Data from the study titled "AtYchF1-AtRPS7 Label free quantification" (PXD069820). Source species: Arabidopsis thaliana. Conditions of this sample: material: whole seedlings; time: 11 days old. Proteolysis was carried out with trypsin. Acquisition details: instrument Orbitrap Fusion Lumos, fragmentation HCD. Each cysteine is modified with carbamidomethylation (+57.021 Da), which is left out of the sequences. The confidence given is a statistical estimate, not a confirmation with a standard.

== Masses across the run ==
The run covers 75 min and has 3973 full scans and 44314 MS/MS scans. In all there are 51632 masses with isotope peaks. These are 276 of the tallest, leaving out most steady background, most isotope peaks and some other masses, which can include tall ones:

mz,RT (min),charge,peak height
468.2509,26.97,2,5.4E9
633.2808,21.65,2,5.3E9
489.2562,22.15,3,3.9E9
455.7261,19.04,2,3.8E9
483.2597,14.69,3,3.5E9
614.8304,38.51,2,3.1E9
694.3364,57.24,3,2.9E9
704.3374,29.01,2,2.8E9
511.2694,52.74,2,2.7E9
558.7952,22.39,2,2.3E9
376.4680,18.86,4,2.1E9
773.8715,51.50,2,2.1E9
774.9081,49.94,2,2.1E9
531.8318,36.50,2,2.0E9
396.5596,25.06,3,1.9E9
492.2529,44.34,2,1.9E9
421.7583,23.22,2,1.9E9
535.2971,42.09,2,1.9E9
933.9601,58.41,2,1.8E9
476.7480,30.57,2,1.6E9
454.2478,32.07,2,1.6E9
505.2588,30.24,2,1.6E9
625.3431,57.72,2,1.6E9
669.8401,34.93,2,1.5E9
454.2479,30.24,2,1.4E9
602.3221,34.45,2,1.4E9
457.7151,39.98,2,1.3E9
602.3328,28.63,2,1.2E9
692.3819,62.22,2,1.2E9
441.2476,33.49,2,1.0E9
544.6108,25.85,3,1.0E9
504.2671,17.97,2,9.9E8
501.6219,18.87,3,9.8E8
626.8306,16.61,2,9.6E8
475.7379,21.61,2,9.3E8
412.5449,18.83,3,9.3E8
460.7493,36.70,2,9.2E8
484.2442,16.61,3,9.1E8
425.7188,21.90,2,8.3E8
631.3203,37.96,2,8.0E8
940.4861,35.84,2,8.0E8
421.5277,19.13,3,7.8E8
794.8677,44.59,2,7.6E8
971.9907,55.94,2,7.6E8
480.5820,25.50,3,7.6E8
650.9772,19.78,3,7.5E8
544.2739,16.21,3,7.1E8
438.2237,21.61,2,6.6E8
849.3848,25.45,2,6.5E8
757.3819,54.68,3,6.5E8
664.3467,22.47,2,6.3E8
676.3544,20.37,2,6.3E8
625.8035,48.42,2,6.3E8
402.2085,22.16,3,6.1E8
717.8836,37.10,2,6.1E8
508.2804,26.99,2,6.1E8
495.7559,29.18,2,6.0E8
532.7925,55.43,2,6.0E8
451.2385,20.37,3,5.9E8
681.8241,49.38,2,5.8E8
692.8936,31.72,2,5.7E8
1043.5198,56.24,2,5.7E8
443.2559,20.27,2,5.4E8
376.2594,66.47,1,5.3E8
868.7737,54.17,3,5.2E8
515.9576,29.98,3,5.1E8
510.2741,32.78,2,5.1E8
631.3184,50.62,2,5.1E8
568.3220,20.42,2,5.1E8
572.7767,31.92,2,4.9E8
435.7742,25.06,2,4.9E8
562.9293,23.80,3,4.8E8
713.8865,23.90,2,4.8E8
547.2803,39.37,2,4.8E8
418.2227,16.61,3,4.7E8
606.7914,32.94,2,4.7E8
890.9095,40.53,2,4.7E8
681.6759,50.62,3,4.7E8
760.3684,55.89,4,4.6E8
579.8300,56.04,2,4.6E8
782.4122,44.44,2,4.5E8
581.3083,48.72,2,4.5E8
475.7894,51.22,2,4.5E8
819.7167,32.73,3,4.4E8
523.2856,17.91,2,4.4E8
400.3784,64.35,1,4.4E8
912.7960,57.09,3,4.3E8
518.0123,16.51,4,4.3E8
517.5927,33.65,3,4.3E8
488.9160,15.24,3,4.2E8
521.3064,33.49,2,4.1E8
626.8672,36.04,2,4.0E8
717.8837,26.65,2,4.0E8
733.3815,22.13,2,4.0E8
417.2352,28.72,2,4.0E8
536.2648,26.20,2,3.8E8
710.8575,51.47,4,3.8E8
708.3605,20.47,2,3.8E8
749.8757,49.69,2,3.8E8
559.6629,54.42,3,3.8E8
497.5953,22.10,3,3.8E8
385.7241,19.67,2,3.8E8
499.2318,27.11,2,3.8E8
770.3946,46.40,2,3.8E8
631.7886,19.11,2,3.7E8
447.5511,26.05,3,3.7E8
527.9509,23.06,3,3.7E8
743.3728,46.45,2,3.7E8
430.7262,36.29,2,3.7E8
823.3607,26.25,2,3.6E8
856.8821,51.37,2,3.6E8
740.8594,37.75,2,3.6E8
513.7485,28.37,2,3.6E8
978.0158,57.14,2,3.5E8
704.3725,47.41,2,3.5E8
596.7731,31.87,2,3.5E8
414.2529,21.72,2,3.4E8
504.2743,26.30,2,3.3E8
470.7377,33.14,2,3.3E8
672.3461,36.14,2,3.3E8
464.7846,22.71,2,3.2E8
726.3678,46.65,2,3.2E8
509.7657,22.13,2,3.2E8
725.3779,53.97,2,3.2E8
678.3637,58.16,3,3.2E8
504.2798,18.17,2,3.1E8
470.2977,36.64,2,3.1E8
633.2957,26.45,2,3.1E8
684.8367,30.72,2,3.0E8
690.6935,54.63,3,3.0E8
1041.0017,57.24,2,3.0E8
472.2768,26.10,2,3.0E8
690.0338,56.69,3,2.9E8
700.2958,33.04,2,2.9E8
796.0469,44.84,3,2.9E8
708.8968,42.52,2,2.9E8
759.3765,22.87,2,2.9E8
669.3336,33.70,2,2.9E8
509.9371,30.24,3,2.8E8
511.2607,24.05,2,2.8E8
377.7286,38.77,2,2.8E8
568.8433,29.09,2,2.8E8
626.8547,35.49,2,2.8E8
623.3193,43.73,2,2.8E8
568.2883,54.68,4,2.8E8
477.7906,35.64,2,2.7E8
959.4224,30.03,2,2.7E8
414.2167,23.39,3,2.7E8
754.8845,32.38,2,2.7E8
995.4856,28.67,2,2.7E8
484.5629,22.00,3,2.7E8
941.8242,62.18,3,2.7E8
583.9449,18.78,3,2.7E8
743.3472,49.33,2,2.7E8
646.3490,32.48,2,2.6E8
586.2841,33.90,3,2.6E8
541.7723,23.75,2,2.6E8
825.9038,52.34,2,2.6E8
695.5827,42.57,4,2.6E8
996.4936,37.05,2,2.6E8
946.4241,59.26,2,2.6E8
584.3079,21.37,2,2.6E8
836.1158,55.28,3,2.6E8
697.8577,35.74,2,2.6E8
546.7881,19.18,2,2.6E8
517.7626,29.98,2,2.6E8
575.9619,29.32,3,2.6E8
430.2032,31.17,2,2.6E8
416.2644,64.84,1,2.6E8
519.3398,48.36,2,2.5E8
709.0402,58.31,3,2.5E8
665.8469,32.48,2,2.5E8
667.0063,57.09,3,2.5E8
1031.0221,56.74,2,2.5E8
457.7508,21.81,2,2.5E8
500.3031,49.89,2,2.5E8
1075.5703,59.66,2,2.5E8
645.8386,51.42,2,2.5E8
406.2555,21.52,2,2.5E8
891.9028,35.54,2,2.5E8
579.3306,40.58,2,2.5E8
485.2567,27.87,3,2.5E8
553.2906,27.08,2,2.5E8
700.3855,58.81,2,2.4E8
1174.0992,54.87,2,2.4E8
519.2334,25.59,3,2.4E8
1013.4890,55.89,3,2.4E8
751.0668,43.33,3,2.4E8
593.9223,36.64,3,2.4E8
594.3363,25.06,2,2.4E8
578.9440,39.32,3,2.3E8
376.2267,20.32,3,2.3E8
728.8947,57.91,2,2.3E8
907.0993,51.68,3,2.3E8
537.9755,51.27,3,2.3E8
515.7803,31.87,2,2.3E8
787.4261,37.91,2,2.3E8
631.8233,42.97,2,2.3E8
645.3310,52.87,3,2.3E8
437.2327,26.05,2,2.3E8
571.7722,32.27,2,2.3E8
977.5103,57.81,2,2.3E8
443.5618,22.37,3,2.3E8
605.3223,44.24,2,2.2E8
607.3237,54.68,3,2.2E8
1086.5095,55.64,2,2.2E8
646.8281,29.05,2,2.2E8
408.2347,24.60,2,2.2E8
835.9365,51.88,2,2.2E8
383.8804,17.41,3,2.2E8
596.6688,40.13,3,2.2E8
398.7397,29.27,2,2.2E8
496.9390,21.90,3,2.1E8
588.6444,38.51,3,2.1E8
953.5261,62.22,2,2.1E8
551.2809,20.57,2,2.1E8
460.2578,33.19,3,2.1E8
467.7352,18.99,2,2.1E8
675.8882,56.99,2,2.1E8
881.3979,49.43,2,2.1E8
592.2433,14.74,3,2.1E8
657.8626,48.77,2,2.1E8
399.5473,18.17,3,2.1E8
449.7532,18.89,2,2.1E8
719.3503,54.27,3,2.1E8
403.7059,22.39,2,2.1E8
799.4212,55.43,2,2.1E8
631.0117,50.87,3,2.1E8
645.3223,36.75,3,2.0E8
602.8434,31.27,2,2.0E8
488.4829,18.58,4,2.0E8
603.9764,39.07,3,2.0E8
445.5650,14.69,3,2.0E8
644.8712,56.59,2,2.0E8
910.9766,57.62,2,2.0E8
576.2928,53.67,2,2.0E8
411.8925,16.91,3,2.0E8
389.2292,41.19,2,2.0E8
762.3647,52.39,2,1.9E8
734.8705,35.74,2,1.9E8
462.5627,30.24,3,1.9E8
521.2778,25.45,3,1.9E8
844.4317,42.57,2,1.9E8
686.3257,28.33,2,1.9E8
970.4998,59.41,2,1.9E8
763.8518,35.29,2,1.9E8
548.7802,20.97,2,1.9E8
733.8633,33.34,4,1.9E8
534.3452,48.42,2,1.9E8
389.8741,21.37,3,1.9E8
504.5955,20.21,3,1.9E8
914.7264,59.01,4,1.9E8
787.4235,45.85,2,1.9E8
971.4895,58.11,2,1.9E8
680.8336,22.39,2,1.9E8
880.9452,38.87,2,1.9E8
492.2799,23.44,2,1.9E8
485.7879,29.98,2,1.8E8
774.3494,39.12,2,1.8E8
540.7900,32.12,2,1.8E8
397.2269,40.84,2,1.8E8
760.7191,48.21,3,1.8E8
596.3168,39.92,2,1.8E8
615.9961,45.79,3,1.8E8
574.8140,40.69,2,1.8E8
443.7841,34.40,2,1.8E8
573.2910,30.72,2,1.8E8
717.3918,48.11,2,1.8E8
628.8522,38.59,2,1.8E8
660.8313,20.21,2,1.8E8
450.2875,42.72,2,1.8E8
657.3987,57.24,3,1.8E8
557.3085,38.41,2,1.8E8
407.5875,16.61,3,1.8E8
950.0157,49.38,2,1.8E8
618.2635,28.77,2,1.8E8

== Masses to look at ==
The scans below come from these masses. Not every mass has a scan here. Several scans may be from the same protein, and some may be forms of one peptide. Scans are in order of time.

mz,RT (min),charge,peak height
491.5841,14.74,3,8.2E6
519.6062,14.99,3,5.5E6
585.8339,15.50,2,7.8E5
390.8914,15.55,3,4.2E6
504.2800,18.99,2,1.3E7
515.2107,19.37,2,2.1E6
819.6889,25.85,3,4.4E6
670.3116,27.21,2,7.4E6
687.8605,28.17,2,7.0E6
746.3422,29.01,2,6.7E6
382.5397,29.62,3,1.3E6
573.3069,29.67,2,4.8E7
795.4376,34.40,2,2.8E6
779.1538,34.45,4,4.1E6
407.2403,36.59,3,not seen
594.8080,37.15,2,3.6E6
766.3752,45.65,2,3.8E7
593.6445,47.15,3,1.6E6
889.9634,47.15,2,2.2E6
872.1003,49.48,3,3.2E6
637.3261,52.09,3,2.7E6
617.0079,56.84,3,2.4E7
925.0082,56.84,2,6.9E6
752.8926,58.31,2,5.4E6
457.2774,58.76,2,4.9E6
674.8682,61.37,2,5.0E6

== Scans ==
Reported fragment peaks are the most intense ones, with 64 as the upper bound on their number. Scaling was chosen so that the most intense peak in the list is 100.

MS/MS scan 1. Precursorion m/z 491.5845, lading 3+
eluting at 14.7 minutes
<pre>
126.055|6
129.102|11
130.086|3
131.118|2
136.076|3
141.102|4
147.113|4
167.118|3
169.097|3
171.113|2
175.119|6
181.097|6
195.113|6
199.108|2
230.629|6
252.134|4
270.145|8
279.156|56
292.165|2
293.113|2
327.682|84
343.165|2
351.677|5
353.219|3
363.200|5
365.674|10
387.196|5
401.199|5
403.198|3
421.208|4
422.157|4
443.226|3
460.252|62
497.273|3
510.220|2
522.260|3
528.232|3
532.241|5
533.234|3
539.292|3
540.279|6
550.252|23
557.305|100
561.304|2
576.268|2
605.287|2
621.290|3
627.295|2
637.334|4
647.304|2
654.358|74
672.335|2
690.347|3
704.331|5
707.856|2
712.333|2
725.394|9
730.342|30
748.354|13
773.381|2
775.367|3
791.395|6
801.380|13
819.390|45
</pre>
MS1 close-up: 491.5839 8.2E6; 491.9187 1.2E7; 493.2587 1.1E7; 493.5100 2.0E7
Putative IDs:
1) KYEEPTAPPPSTR - almost certain, 99%
What each peak is: 136.08 (immonium Y), 141.10 (int. AP-CO), 167.12 (int. PP-CO), 169.10 (int. AP), 171.11 (int. PT-CO), 175.12 (y1), 181.10 (int. PT-H2O), 195.11 (int. PP), 199.11 (int. PT), 230.63 (y4++), 252.13 (int. PTA-H2O), 270.15 (int. PTA), 279.16 (y5++), 292.17 (b2), 293.11 (int. YE), 327.68 (y6++), 363.20 (y3), 365.67 (b6-H2O++), 403.20 (b3-H2O), 421.21 (b3), 422.16 (int. YEE), 443.23 (y4-NH3), 460.25 (y4), 522.26 (a4), 532.24 (b4-H2O), 539.29 (y5-H2O), 540.28 (y5-NH3), 550.25 (b4), 557.31 (y5), 561.30 (int. PTAPPP), 637.33 (y6-NH3), 647.30 (b5), 654.36 (y6), 725.39 (y7), 730.34 (b6-H2O), 748.35 (b6), 791.40 (a7), 801.38 (b7-H2O), 819.39 (b7)

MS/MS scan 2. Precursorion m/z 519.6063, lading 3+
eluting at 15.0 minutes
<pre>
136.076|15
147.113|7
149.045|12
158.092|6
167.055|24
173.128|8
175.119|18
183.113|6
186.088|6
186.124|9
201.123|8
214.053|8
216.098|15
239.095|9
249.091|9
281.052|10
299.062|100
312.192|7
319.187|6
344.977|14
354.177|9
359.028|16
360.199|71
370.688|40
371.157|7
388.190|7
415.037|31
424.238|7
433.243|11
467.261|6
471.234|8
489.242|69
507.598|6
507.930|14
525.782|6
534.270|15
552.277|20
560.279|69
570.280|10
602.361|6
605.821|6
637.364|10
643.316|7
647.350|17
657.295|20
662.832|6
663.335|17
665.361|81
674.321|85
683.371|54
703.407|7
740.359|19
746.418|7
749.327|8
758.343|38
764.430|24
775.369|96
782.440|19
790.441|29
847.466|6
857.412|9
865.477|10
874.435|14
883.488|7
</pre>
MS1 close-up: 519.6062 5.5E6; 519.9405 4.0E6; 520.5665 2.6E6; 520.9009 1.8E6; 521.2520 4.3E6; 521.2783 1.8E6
Putative IDs:
1) EGGKPTIVTNAEGQR - almost certain, 99%
What each peak is: 158.09 (y1-NH3), 173.13 (int. VT-CO), 175.12 (y1), 183.11 (int. VT-H2O), 186.09 (int. NA), 186.12 (int. GK), 201.12 (int. VT), 216.10 (a3), 312.19 (int. PTI), 354.18 (b4-H2O), 360.20 (y3), 388.19 (y7++), 433.24 (b9-H2O++), 471.23 (y4-H2O), 489.24 (y4), 525.78 (b11-H2O++), 552.28 (b6-H2O), 560.28 (y5), 657.30 (y6-NH3), 665.36 (b7-H2O), 674.32 (y6), 683.37 (b7), 758.34 (y7-NH3), 764.43 (b8-H2O), 775.37 (y7), 782.44 (b8), 857.41 (y8-NH3), 865.48 (b9-H2O), 874.44 (y8), 883.49 (b9)

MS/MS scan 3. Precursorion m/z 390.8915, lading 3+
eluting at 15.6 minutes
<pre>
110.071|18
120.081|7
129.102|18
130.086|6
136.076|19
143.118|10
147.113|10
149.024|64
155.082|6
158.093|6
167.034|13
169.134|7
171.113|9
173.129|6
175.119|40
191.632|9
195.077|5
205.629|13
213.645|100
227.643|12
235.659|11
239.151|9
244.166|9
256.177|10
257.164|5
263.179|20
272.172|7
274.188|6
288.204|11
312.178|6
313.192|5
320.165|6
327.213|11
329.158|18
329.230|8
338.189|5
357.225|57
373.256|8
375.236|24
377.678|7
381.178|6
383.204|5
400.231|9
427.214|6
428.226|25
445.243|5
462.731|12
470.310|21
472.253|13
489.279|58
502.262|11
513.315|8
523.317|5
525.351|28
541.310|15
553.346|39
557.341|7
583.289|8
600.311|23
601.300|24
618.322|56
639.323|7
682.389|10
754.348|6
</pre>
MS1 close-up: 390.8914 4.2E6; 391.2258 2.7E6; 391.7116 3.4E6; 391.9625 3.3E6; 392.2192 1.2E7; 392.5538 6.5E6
Putative IDs:
1) VRTPVENSLR - almost certain, 99%
What each peak is: 120.08 (b2-NH3++), 158.09 (y1-NH3), 175.12 (y1), 227.64 (b4++), 239.15 (b2-NH3), 256.18 (b2), 288.20 (y2), 329.23 (a3), 357.23 (b3), 375.24 (y3), 472.25 (y4-NH3), 489.28 (y4), 525.35 (a5), 553.35 (b5), 600.31 (y5-H2O), 601.30 (y5-NH3), 618.32 (y5), 682.39 (b6)
Probable co-eluting peptide: GRDVIVAVDHGPNSK (4+, m/z 391.71): 147.11 (y1), 329.16 (b3), 428.23 (b4), 445.24 (y4), 502.26 (y5), 541.31 (b5), 639.32 (y6), 754.35 (y7)

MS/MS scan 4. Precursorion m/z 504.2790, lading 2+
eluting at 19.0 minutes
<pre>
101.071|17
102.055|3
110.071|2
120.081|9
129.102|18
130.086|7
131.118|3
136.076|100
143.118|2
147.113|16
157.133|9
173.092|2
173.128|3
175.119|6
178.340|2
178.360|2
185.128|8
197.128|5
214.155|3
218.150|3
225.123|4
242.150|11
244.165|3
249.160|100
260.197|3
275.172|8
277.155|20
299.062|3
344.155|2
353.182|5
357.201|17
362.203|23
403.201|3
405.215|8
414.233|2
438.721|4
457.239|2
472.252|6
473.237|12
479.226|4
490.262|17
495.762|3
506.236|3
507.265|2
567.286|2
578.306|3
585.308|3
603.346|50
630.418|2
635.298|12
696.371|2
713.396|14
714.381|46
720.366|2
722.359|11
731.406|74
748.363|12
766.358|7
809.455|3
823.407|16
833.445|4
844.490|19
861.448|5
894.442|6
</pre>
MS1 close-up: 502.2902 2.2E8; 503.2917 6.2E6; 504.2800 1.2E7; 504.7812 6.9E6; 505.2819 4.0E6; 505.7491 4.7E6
Putative IDs:
1) YLQLQSGAK - almost certain, 99%
What each peak is: 101.07 (immonium Q), 129.10 (y1-H2O), 130.09 (y1-NH3), 136.08 (immonium Y), 147.11 (y1), 173.09 (y4-NH3++), 214.16 (int. LQ-CO), 218.15 (y2), 242.15 (int. LQ), 249.16 (a2), 275.17 (y3), 277.16 (b2), 344.16 (int. QSGA), 357.20 (y7-H2O++), 362.20 (y4), 405.22 (b3), 414.23 (y8-NH3++), 457.24 (int. QLQS), 472.25 (y5-H2O), 473.24 (y5-NH3), 490.26 (y5), 495.76 (p-NH3++), 603.35 (y6), 713.40 (y7-H2O), 714.38 (y7-NH3), 731.41 (y7), 844.49 (y8), 861.45 (b8)
Probable co-eluting peptide: LATSGANFAR (2+, m/z 504.27): 175.12 (y1), 185.13 (b2), 507.27 (y4), 578.31 (y5), 722.36 (y7), 823.41 (y8), 894.44 (y9)

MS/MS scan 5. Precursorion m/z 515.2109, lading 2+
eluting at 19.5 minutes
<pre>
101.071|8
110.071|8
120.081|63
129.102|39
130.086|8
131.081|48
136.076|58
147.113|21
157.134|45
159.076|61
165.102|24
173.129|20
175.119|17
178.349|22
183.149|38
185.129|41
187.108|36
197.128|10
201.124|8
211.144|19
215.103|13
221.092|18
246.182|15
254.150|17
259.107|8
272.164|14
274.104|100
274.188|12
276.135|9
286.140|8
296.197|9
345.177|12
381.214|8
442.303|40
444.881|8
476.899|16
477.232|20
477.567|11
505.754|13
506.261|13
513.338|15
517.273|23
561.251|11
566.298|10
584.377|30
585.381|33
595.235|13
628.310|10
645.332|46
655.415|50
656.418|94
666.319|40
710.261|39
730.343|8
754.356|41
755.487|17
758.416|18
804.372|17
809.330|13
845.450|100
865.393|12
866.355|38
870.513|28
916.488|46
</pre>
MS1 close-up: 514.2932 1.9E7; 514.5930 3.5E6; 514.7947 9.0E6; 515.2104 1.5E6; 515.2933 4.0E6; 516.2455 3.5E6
Putative IDs:
1) YGVDEMCR - highly likely, 90%
What each peak is: 136.08 (immonium Y), 175.12 (y1), 221.09 (b2), 595.24 (y4), 710.26 (y5), 809.33 (y6), 866.36 (y7)
Probable co-eluting peptide: SADVAAAPVVK (2+, m/z 514.29): 147.11 (y1), 159.08 (b2), 246.18 (y2), 274.10 (b3), 442.30 (y4), 513.34 (y5), 584.38 (y6), 655.42 (y7)

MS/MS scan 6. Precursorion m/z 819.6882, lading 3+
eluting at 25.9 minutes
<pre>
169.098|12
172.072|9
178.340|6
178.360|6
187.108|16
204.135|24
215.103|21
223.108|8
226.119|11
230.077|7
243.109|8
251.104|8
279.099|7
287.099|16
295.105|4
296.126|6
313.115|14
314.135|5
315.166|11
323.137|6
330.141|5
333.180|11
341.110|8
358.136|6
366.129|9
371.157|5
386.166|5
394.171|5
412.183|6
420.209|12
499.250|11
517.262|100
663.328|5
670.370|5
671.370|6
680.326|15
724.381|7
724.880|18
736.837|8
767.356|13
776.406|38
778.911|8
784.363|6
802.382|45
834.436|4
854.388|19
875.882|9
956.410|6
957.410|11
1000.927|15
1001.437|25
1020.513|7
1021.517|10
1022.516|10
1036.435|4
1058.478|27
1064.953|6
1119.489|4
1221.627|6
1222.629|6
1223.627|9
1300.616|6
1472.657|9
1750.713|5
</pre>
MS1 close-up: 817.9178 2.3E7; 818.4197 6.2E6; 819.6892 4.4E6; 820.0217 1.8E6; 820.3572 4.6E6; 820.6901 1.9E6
Putative IDs:
1) VDNGASYDYGDNKGFSSYPSEGK - almost certain, 99%
What each peak is: 172.07 (int. NG), 187.11 (a2), 204.14 (y2), 215.10 (b2), 223.11 (int. SY-CO), 230.08 (int. DN), 243.11 (int. NGA), 251.10 (int. SY), 279.10 (int. YD), 287.10 (int. DNG), 296.13 (int. PSE-H2O), 314.14 (int. PSE), 315.17 (y3-H2O), 330.14 (int. NGAS), 333.18 (y3), 358.14 (int. DNGA), 366.13 (int. SYD), 371.16 (int. PSEG), 386.17 (b4), 420.21 (y4), 499.25 (y5-H2O), 517.26 (y5), 680.33 (y6), 736.84 (y14++), 767.36 (y7), 854.39 (y8), 875.88 (y16++), 957.41 (y17++), 1000.93 (y18++), 1001.44 (y18++ isotope), 1036.44 (y19++), 1058.48 (y10), 1064.95 (y20++), 1300.62 (y12), 1472.66 (y14)

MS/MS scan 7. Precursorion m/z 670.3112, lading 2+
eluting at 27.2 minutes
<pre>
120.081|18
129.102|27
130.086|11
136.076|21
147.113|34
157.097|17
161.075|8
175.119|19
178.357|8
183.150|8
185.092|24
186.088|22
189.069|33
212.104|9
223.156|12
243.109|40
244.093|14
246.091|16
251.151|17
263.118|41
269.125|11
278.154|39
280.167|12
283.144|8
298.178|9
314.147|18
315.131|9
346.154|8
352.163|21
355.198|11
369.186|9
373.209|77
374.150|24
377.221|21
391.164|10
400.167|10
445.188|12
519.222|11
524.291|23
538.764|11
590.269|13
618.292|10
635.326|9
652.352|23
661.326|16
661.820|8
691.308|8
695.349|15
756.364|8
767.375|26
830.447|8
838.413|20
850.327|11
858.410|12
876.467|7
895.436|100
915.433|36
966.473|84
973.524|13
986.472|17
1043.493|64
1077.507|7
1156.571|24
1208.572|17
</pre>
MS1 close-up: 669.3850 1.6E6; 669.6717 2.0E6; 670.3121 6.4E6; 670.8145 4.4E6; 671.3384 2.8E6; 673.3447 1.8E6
Putative IDs:
1) MGGQAGADQFVMK - almost certain, 99%
What each peak is: 120.08 (immonium F), 129.10 (y1-H2O), 130.09 (y1-NH3), 147.11 (y1), 161.08 (a2), 186.09 (int. GQ), 189.07 (b2), 243.11 (int. GGQ), 244.09 (int. DQ), 246.09 (b3), 278.15 (y2), 314.15 (int. GGQA), 315.13 (int. ADQ), 346.15 (a4), 374.15 (b4), 377.22 (y3), 391.16 (int. DQF), 445.19 (b5), 524.29 (y4), 538.76 (y10-H2O++), 635.33 (y5-NH3), 652.35 (y5), 767.38 (y6), 838.41 (y7), 895.44 (y8), 966.47 (y9), 1077.51 (y10-NH3), 1208.57 (y12)
Probable co-eluting peptide: SPLGAGYSYGVNR (2+, m/z 670.84): 175.12 (y1), 185.09 (b2), 298.18 (b3), 355.20 (b4), 695.35 (y6), 858.41 (y7), 915.43 (y8), 986.47 (y9), 1043.49 (y10), 1156.57 (y11)

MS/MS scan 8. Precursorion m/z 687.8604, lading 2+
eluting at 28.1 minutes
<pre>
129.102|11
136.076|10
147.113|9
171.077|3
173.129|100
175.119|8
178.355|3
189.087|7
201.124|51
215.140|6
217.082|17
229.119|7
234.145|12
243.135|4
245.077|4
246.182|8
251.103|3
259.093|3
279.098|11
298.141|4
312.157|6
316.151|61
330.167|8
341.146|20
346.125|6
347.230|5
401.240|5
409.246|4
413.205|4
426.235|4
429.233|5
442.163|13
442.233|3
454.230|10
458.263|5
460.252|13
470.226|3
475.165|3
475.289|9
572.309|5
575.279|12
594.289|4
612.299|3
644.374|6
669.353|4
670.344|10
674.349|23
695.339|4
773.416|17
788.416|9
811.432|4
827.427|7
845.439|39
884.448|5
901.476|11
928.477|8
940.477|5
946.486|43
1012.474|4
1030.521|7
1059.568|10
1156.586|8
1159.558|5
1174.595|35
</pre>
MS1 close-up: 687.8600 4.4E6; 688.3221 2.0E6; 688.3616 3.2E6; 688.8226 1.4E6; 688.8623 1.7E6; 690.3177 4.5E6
Putative IDs:
1) TVDLTGTPDQISK - almost certain, 99%
What each peak is: 129.10 (y1-H2O), 147.11 (y1), 173.13 (a2), 201.12 (b2), 215.14 (int. LT), 229.12 (int. DL), 234.15 (y2), 298.14 (b3-H2O), 312.16 (int. DLT-H2O), 316.15 (b3), 330.17 (int. DLT), 341.15 (int. PDQ), 347.23 (y3), 401.24 (a4), 429.23 (b4), 454.23 (int. PDQI), 458.26 (y4-NH3), 475.29 (y4), 572.31 (y5-H2O), 669.35 (y6-H2O), 670.34 (b7-H2O), 788.42 (y7), 827.43 (y8-H2O), 845.44 (y8), 928.48 (y9-H2O), 946.49 (y9), 1059.57 (y10), 1156.59 (y11-H2O), 1174.60 (y11)

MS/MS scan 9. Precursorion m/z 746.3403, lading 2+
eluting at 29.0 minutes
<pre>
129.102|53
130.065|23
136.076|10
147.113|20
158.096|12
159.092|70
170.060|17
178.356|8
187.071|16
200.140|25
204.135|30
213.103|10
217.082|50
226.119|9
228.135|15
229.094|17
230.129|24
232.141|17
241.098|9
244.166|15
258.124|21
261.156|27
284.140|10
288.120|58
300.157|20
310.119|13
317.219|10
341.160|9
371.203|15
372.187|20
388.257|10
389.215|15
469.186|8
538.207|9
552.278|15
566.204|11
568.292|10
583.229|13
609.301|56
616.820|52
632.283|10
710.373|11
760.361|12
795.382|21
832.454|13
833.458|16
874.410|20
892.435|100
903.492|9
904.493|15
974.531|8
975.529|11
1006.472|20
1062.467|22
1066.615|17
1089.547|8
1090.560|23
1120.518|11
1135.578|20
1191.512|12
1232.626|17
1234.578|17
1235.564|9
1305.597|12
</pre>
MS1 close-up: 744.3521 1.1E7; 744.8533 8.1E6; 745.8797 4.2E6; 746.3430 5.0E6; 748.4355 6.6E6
Putative IDs:
1) WANNNPWGYQNK - almost certain, 99%
What each peak is: 129.10 (y1-H2O), 136.08 (immonium Y), 147.11 (y1), 159.09 (immonium W), 230.13 (a2), 258.12 (b2), 261.16 (y2), 341.16 (int. PWG), 371.20 (y3-H2O), 372.19 (y3-NH3), 389.22 (y3), 469.19 (b4-NH3), 552.28 (y4), 583.23 (b5-NH3), 609.30 (y5), 632.28 (int. PWGYQ), 795.38 (y6), 892.44 (y7), 1006.47 (y8), 1120.52 (y9), 1305.60 (y11)
Probable co-eluting peptide: TDALDAAGNTTAAIGK (2+, m/z 745.38): 204.14 (y2), 217.08 (b2), 288.12 (b3), 317.22 (y3), 388.26 (y4), 832.45 (y9), 903.49 (y10), 974.53 (y11)

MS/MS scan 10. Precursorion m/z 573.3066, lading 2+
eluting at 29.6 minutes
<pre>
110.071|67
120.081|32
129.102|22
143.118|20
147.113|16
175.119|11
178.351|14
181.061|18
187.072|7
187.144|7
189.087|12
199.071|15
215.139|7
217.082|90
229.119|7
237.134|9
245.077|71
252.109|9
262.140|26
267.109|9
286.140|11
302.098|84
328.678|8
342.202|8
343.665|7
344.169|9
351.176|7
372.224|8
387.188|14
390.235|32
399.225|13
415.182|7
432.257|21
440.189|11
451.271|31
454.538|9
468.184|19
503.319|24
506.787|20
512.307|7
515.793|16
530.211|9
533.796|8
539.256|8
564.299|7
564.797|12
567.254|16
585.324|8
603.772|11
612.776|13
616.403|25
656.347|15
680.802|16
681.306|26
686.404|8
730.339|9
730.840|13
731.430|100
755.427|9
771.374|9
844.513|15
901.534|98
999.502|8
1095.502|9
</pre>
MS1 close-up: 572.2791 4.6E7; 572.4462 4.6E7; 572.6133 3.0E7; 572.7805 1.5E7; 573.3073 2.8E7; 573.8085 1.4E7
Putative IDs:
1) DEGIDLLKDK - almost certain, 99%
What each peak is: 129.10 (y1-H2O), 147.11 (y1), 187.07 (int. EG), 217.08 (a2), 229.12 (int. ID), 245.08 (b2), 262.14 (y2), 286.14 (int. GID), 302.10 (b3), 342.20 (int. IDL), 372.22 (y3-H2O), 387.19 (a4), 390.24 (y3), 399.23 (int. GIDL), 415.18 (b4), 451.27 (y8++), 503.32 (y4), 506.79 (y9-H2O++), 515.79 (y9++), 530.21 (b5), 564.30 (p-H2O++), 564.80 (p-NH3++), 616.40 (y5), 731.43 (y6), 844.51 (y7), 901.53 (y8), 999.50 (b9)
Probable co-eluting peptide: SENHVFADAIGHHIQNVVVHEGEHDSHGSIR (6+, m/z 572.11): 175.12 (y1), 432.26 (y4), 468.18 (b4), 567.25 (b5), 656.35 (y6), 771.37 (y7)

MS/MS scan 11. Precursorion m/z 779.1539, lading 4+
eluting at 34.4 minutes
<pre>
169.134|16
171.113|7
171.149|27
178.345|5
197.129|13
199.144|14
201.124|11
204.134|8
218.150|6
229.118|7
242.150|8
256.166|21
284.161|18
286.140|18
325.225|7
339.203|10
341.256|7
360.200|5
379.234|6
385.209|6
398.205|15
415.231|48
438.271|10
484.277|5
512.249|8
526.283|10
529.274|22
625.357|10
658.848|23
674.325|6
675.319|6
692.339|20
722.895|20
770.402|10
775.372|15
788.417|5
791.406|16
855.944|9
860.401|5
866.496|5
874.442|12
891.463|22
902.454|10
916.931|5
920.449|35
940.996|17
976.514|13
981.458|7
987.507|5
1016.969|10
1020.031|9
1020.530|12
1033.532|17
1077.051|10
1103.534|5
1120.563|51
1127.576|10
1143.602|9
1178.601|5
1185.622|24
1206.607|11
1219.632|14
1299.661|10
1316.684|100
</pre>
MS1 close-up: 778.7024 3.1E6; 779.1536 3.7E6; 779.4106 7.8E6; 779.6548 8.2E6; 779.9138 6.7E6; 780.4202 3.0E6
Putative IDs: no reliable match

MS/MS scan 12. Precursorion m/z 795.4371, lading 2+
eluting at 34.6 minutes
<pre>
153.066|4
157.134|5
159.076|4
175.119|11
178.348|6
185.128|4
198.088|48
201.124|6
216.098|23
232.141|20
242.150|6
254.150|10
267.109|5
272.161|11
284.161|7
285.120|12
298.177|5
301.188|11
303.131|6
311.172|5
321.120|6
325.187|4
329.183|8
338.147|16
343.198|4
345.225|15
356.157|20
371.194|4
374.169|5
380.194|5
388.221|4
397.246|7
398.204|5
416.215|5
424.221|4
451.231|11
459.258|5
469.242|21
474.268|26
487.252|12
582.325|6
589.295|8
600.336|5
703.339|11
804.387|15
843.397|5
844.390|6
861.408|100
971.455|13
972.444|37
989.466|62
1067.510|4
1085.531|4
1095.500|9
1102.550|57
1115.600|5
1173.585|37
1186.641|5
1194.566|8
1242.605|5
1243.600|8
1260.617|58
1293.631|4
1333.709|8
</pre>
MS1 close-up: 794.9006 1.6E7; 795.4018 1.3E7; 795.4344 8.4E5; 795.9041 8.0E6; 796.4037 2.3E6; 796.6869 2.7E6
Putative IDs:
1) KQFAAEEISAQVLR - more likely than not, 70%
What each peak is: 175.12 (y1), 804.39 (b7), 1115.60 (y10), 1186.64 (y11), 1333.71 (y12)

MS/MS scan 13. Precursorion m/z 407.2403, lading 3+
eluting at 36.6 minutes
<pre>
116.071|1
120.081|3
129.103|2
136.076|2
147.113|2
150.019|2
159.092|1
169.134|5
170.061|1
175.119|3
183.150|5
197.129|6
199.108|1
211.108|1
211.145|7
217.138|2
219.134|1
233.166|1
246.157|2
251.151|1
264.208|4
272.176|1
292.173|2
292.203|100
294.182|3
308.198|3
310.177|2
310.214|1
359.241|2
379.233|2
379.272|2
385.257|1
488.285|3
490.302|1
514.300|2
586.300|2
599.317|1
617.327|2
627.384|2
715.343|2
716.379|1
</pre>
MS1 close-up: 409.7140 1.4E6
Putative IDs:
1) TKLFLEEIAR - highly likely, 90%
What each peak is: 120.08 (immonium F), 175.12 (y1), 246.16 (y2), 359.24 (y3), 488.29 (y4), 490.30 (b4), 514.30 (b9-H2O++), 599.32 (y5-H2O), 617.33 (y5)

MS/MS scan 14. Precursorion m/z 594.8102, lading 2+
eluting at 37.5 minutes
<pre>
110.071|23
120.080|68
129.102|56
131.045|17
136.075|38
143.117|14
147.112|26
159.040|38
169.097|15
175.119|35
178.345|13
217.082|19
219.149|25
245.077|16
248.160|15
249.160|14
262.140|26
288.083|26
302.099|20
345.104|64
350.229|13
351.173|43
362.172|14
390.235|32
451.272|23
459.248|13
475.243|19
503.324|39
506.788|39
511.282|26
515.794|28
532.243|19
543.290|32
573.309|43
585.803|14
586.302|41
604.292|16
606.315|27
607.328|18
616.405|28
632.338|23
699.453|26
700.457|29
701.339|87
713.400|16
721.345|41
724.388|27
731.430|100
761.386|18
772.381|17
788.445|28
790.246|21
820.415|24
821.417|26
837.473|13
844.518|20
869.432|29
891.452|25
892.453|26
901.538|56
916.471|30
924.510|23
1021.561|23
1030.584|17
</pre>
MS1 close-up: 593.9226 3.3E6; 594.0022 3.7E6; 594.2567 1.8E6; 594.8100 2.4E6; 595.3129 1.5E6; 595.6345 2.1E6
Compared with scan 10, this peptide measures about 43.01 Da heavier. Recurring here: scan 10's y3, y4, y5, y6, y7, y8, y8++ and y9++. Moved by the same mass: that scan's b2 to 288.08, b3 to 345.10.
Putative IDs:
1) (+43.01)-DEGIDLLKDK - highly likely, 90%
What each peak is: 129.10 (y1-H2O), 131.05 (a1), 147.11 (y1), 159.04 (b1), 262.14 (y2), 288.08 (b2), 345.10 (b3), 390.24 (y3), 451.27 (y8++), 503.32 (y4), 506.79 (y9-H2O++), 515.79 (y9++), 585.80 (p-H2O++), 586.30 (p-NH3++), 616.41 (y5), 731.43 (y6), 844.52 (y7), 901.54 (y8), 1030.58 (y9)

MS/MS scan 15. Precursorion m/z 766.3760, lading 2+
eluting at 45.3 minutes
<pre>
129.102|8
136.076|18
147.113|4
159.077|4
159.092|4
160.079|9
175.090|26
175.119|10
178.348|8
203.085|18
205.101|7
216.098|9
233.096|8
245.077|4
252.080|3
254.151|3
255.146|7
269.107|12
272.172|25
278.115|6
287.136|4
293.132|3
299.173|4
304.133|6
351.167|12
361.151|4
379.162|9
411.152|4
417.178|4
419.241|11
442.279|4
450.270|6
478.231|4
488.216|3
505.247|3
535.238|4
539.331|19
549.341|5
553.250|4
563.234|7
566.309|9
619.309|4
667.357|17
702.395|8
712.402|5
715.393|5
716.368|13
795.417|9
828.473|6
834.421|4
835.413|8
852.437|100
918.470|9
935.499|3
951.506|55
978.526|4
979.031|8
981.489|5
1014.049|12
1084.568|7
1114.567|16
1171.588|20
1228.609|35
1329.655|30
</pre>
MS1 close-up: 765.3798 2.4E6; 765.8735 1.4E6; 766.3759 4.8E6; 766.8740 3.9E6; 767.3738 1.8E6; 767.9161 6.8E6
Putative IDs:
1) AMTGGYVGQTFFPR - almost certain, 99%
What each peak is: 136.08 (immonium Y), 159.08 (int. TG), 175.09 (a2), 175.12 (y1), 203.09 (b2), 205.10 (int. MT-CO), 216.10 (int. TGG), 233.10 (int. MT), 255.15 (y2-NH3), 272.17 (y2), 278.12 (int. GGY), 287.14 (int. GQT), 304.13 (b3), 361.15 (b4), 379.16 (int. TGGY), 419.24 (y3), 563.23 (b6-H2O), 566.31 (y4), 667.36 (y5), 795.42 (y6), 834.42 (y7-H2O), 835.41 (y7-NH3), 852.44 (y7), 951.51 (y8), 1114.57 (y9), 1171.59 (y10), 1228.61 (y11), 1329.66 (y12)
Probable co-eluting peptide: M(+15.99)TPTKPMVVETFSEYPPLGR (3+, m/z 766.05): 442.28 (y4), 539.33 (y5), 702.40 (y6), 918.47 (y8)

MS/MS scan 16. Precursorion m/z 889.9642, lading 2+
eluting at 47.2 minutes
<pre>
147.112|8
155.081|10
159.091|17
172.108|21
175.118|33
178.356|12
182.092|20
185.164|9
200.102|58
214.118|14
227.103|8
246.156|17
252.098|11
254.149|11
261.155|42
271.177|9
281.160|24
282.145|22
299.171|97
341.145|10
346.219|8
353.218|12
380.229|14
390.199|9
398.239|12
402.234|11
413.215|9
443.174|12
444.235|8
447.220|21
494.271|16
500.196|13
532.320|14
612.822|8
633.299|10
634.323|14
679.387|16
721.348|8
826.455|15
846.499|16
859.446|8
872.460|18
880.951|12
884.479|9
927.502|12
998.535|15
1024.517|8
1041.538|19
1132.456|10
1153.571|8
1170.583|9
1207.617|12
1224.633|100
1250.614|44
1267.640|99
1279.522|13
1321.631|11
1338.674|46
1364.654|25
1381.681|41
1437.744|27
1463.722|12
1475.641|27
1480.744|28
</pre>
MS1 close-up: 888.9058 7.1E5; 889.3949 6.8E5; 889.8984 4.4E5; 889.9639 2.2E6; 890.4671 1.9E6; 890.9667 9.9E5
Putative IDs:
1) QAVVNPENTFFSVK(+43.01)R - highly likely, 90%
What each peak is: 172.11 (a2), 175.12 (y1), 182.09 (b2-H2O), 200.10 (b2), 214.12 (int. VN), 227.10 (int. PE), 271.18 (a3), 281.16 (b3-H2O), 282.15 (b3-NH3), 299.17 (b3), 341.15 (int. NPE), 346.22 (y2), 380.23 (b4-H2O), 398.24 (b4), 494.27 (b5-H2O), 532.32 (y4), 634.32 (y10++), 679.39 (y5), 721.35 (b7-NH3), 826.46 (y6), 880.95 (p-H2O++), 927.50 (y7), 1024.52 (y8-NH3), 1041.54 (y8), 1153.57 (y9-NH3), 1170.58 (y9), 1250.61 (y10-NH3), 1267.64 (y10), 1364.65 (y11-NH3), 1381.68 (y11), 1463.72 (y12-NH3), 1480.74 (y12)

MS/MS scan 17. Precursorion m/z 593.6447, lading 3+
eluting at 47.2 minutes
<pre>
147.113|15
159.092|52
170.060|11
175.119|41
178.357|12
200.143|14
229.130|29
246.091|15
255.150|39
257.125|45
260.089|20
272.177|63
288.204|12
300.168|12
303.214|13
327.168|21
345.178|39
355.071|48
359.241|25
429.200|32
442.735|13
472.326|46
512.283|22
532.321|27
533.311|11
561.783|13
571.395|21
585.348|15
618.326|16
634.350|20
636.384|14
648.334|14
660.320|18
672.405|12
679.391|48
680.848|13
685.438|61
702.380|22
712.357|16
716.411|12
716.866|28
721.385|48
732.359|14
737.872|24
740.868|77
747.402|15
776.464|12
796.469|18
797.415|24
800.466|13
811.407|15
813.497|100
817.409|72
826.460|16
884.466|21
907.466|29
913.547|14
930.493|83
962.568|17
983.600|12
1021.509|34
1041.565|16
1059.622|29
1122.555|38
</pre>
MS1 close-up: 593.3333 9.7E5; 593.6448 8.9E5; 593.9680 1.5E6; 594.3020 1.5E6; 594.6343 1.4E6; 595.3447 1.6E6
The same neutral mass as scan 16, at another charge and at about the same time. Shared peaks include that scan's y1, y4, y5 and y6.
Putative IDs:
1) QAVVNPENTFFSVK(+43.01)R - more likely than not, 70%
What each peak is: 175.12 (y1), 512.28 (b5), 532.32 (y4), 679.39 (y5), 826.46 (y6)

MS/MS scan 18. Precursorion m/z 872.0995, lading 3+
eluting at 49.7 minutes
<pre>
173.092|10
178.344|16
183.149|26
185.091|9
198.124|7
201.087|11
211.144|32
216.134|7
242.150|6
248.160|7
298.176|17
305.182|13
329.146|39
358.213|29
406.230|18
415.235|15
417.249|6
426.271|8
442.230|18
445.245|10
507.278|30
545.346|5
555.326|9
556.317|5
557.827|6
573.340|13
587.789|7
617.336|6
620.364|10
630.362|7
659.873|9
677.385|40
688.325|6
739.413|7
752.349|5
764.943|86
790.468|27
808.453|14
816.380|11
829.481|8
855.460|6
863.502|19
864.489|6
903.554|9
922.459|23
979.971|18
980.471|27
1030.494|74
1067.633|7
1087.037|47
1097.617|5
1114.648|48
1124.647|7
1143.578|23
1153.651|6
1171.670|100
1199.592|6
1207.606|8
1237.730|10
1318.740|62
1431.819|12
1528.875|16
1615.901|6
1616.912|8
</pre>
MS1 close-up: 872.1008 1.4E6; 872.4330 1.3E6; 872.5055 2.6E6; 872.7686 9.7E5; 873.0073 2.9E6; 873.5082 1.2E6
Putative IDs:
1) AEQLITDVLQEAEAGNTAGSGGGGGRR - highly likely, 90%
What each peak is: 173.09 (a2), 201.09 (b2), 329.15 (b3), 442.23 (b4), 587.79 (y14++), 752.35 (y17++), 816.38 (y18++), 922.46 (y20++), 979.97 (y21++), 980.47 (y21++ isotope), 1030.49 (y22++), 1087.04 (y23++), 1143.58 (y24++), 1207.61 (y25++)
Probable co-eluting peptide: KSPLFGPNLLGITTGTK (2+, m/z 872.51): 216.13 (b2), 248.16 (y2), 305.18 (y3), 406.23 (y4), 426.27 (b4), 507.28 (y5), 573.34 (b5), 620.36 (y6), 630.36 (b6), 677.39 (y7), 790.47 (y8), 903.55 (y9), 1067.63 (b10), 1114.65 (y11), 1124.65 (b11), 1171.67 (y12), 1237.73 (b12), 1318.74 (y13), 1431.82 (y14), 1528.88 (y15), 1615.90 (y16)

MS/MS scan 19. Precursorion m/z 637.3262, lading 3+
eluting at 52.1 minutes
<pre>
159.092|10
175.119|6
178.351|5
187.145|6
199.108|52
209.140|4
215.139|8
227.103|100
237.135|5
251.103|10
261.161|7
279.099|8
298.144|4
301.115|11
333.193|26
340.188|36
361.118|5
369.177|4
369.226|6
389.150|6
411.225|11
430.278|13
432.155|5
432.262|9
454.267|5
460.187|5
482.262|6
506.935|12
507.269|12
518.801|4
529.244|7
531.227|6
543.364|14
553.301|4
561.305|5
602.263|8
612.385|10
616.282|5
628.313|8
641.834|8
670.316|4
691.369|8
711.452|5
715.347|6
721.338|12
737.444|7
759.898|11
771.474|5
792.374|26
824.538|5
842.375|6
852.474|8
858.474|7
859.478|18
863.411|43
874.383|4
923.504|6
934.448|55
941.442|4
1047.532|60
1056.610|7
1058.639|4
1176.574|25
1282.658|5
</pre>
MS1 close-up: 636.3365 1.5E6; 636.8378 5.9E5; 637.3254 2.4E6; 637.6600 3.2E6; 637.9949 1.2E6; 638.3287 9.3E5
Putative IDs:
1) DYIHVMDLADGHIAALR - almost certain, 99%
What each peak is: 175.12 (y1), 251.10 (a2), 279.10 (b2), 369.23 (y7++), 430.28 (y4), 506.94 (y14+++), 507.27 (y14+++ isotope), 518.80 (y10++), 529.24 (b4), 543.36 (y5), 628.31 (b5), 641.83 (y12++), 691.37 (y13++), 737.44 (y7), 759.90 (y14++), 852.47 (y8), 874.38 (b7), 923.50 (y9), 1282.66 (y12)

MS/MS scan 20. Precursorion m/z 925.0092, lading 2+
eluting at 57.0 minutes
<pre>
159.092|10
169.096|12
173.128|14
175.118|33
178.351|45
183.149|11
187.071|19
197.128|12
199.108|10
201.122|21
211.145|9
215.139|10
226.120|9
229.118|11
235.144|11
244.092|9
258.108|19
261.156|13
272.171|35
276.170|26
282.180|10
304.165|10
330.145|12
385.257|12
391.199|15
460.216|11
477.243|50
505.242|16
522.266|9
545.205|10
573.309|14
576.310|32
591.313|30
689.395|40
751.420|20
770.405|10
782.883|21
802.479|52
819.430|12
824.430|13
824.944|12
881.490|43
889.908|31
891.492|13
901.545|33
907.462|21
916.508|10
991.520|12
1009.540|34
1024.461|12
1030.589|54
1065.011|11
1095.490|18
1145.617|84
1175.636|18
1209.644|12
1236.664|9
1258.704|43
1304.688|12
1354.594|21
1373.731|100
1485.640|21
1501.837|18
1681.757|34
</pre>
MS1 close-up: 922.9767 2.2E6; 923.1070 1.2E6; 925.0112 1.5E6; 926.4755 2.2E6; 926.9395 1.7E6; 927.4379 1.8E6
Putative IDs:
1) LSFKDIDEVILVGGSTR - almost certain, 99%
What each peak is: 173.13 (a2), 175.12 (y1), 201.12 (b2), 229.12 (int. DI), 276.17 (y2), 391.20 (int. FKD), 460.22 (y5-NH3), 477.24 (y5), 573.31 (y11++), 576.31 (y6), 591.31 (b5), 689.40 (y7), 751.42 (y14++), 802.48 (y8), 819.43 (b7), 824.94 (y15++), 901.55 (y9), 916.51 (p-NH3++), 1030.59 (y10), 1145.62 (y11), 1258.70 (y12), 1373.73 (y13), 1501.84 (y14)

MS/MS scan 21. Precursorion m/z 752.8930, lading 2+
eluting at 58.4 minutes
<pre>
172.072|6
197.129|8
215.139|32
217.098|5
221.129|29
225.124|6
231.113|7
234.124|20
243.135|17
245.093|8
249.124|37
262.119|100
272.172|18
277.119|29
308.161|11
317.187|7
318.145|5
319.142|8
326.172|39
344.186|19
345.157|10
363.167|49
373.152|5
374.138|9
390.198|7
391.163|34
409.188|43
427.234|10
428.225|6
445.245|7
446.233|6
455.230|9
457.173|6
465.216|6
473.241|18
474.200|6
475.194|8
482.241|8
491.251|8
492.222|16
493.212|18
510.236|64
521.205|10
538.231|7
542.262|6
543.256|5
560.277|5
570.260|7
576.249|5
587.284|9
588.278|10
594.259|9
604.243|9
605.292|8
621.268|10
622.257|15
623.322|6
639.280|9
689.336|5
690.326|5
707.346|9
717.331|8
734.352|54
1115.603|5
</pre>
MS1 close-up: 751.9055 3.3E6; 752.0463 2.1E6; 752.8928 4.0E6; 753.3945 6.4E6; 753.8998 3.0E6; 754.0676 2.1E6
Putative IDs: unknown

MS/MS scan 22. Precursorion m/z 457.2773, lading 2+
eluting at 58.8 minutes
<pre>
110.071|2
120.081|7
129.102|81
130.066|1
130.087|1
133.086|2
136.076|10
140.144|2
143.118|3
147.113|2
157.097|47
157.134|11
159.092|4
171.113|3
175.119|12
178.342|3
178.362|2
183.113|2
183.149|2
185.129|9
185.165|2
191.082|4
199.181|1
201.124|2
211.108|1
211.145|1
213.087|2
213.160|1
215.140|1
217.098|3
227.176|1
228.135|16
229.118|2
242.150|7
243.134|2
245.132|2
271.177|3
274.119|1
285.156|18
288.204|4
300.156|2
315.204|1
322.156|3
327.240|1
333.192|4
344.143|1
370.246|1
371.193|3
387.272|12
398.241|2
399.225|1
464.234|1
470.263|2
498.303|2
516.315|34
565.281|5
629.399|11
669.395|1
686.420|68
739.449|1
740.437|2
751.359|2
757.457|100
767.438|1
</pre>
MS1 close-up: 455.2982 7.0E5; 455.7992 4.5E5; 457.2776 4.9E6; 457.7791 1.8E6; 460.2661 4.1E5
Putative IDs:
1) (+43.01)-IAGLEVLR - highly likely, 85%
What each peak is: 129.10 (a1), 143.12 (int. GL-CO), 157.10 (b1), 171.11 (int. GL), 175.12 (y1), 185.17 (int. VL-CO), 201.12 (int. EV-CO), 211.11 (int. EV-H2O), 213.16 (int. VL), 215.14 (int. LE-CO), 228.14 (b2), 229.12 (int. EV), 242.15 (int. AGL), 243.13 (int. LE), 271.18 (y2-NH3), 285.16 (b3), 288.20 (y2), 300.16 (int. GLE), 315.20 (y5++), 370.25 (y3-NH3), 371.19 (int. AGLE), 387.27 (y3), 398.24 (b4), 399.23 (int. GLEV), 498.30 (y4-H2O), 516.32 (y4), 629.40 (y5), 669.40 (y6-NH3), 686.42 (y6), 740.44 (y7-NH3), 757.46 (y7)

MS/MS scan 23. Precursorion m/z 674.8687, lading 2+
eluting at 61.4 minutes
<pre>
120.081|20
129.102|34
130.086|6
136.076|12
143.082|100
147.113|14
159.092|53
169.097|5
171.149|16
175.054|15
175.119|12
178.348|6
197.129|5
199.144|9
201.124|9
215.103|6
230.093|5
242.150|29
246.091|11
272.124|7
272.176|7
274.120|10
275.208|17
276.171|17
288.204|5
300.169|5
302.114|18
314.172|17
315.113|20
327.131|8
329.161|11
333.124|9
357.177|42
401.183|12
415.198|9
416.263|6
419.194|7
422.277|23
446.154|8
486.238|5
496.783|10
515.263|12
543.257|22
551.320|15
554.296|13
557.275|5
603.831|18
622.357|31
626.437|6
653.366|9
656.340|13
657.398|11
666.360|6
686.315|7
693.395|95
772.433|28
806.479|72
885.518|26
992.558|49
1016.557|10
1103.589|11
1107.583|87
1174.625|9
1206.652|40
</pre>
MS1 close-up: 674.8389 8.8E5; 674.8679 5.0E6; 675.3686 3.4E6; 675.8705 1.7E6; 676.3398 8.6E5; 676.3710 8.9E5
Putative IDs:
1) (+43.01)-VVDWLAAEFKK - highly likely, 90%
What each peak is: 120.08 (immonium F), 129.10 (y1-H2O), 130.09 (y1-NH3), 143.08 (b1), 147.11 (y1), 159.09 (immonium W), 215.10 (int. VD), 242.15 (b2), 272.12 (int. AAE), 272.18 (int. WL-CO), 274.12 (int. DW-CO), 275.21 (y2), 276.17 (int. FK), 300.17 (int. WL), 302.11 (int. DW), 357.18 (b3), 401.18 (int. VDW), 415.20 (int. DWL), 419.19 (int. AAEF), 422.28 (y3), 486.24 (int. DWLA), 496.78 (y8++), 515.26 (a4), 543.26 (b4), 551.32 (y4), 554.30 (y9++), 603.83 (y10++), 622.36 (y5), 656.34 (b5), 666.36 (p-NH3++), 693.40 (y6), 806.48 (y7), 992.56 (y8), 1107.58 (y9), 1206.65 (y10)

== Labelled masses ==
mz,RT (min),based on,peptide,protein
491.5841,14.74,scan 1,KYEEPTAPPPSTR,K Homology domain-containing protein (A0A5S9X187)
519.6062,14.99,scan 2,EGGKPTIVTNAEGQR,HSP70-6 (or a close relative)
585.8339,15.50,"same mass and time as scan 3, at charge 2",VRTPVENSLR,HSP70-6 (or a close relative)
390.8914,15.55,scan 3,VRTPVENSLR,HSP70-6 (or a close relative)
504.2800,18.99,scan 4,YLQLQSGAK,K Homology domain-containing protein (A0A5S9X187)
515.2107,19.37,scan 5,YGVDEMCR,UGE1 (or a close relative)
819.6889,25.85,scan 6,VDNGASYDYGDNKGFSSYPSEGK,K Homology domain-containing protein (A0A5S9X187)
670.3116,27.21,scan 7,MGGQAGADQFVMK,K Homology domain-containing protein (A0A5S9X187)
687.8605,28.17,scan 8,TVDLTGTPDQISK,K Homology domain-containing protein (A0A5S9X187)
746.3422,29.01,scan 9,WANNNPWGYQNK,UGE1
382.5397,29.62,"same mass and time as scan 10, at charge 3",DEGIDLLKDK,HSP70-6 (or a close relative)
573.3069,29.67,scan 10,DEGIDLLKDK,HSP70-6 (or a close relative)
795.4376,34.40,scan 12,KQFAAEEISAQVLR (uncertain),"HSP70-6 (or a close relative), if the peptide is right"
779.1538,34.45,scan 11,not assigned,-
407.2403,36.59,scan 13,TKLFLEEIAR,UGE1 (or a close relative)
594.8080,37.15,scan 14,(+43.01)-DEGIDLLKDK,HSP70-6 (or a close relative)
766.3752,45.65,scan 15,AMTGGYVGQTFFPR,RCE1
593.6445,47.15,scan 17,QAVVNPENTFFSVK(+43.01)R (uncertain),"HSP70-6 (or a close relative), if the peptide is right"
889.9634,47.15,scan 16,QAVVNPENTFFSVK(+43.01)R,HSP70-6 (or a close relative)
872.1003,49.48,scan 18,AEQLITDVLQEAEAGNTAGSGGGGGRR,K Homology domain-containing protein (A0A5S9X187)
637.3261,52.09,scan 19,DYIHVMDLADGHIAALR,UGE1 (or a close relative)
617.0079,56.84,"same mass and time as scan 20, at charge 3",LSFKDIDEVILVGGSTR,HSP70-6 (or a close relative)
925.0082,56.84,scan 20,LSFKDIDEVILVGGSTR,HSP70-6 (or a close relative)
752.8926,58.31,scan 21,not assigned,-
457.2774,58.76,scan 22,(+43.01)-IAGLEVLR,HSP70-6 (or a close relative)
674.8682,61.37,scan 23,(+43.01)-VVDWLAAEFKK,HSP70-6

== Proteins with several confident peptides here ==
- Scans 1, 4, 6, 7, 8 and 18: 6 peptides of K Homology domain-containing protein (C24_LOCUS8841, A0A5S9X187). These scans cover residues 17-29, 92-114, 158-166 and 183-235 of its 637 residues.
- Scans 2, 3, 10, 14, 16, 20, 22 and 23: 7 peptides of Heat shock 70 kDa protein 6, chloroplastic (HSP70-6, Q9STW6). These scans cover residues 96-110, 133-147, 236-243, 307-327, 387-396 and 400-416 of its 718 residues. 6 of the peptides could also come from a close relative. Scans 12 and 17 may belong here too.
- Scans 5, 9, 13 and 19: 4 peptides of Bifunctional UDP-glucose 4-epimerase and UDP-xylose 4-epimerase 1 (UGE1, Q42605). These scans cover residues 161-170, 241-257, 327-334 and 339-350 of its 351 residues. 3 of the peptides could also come from a close relative.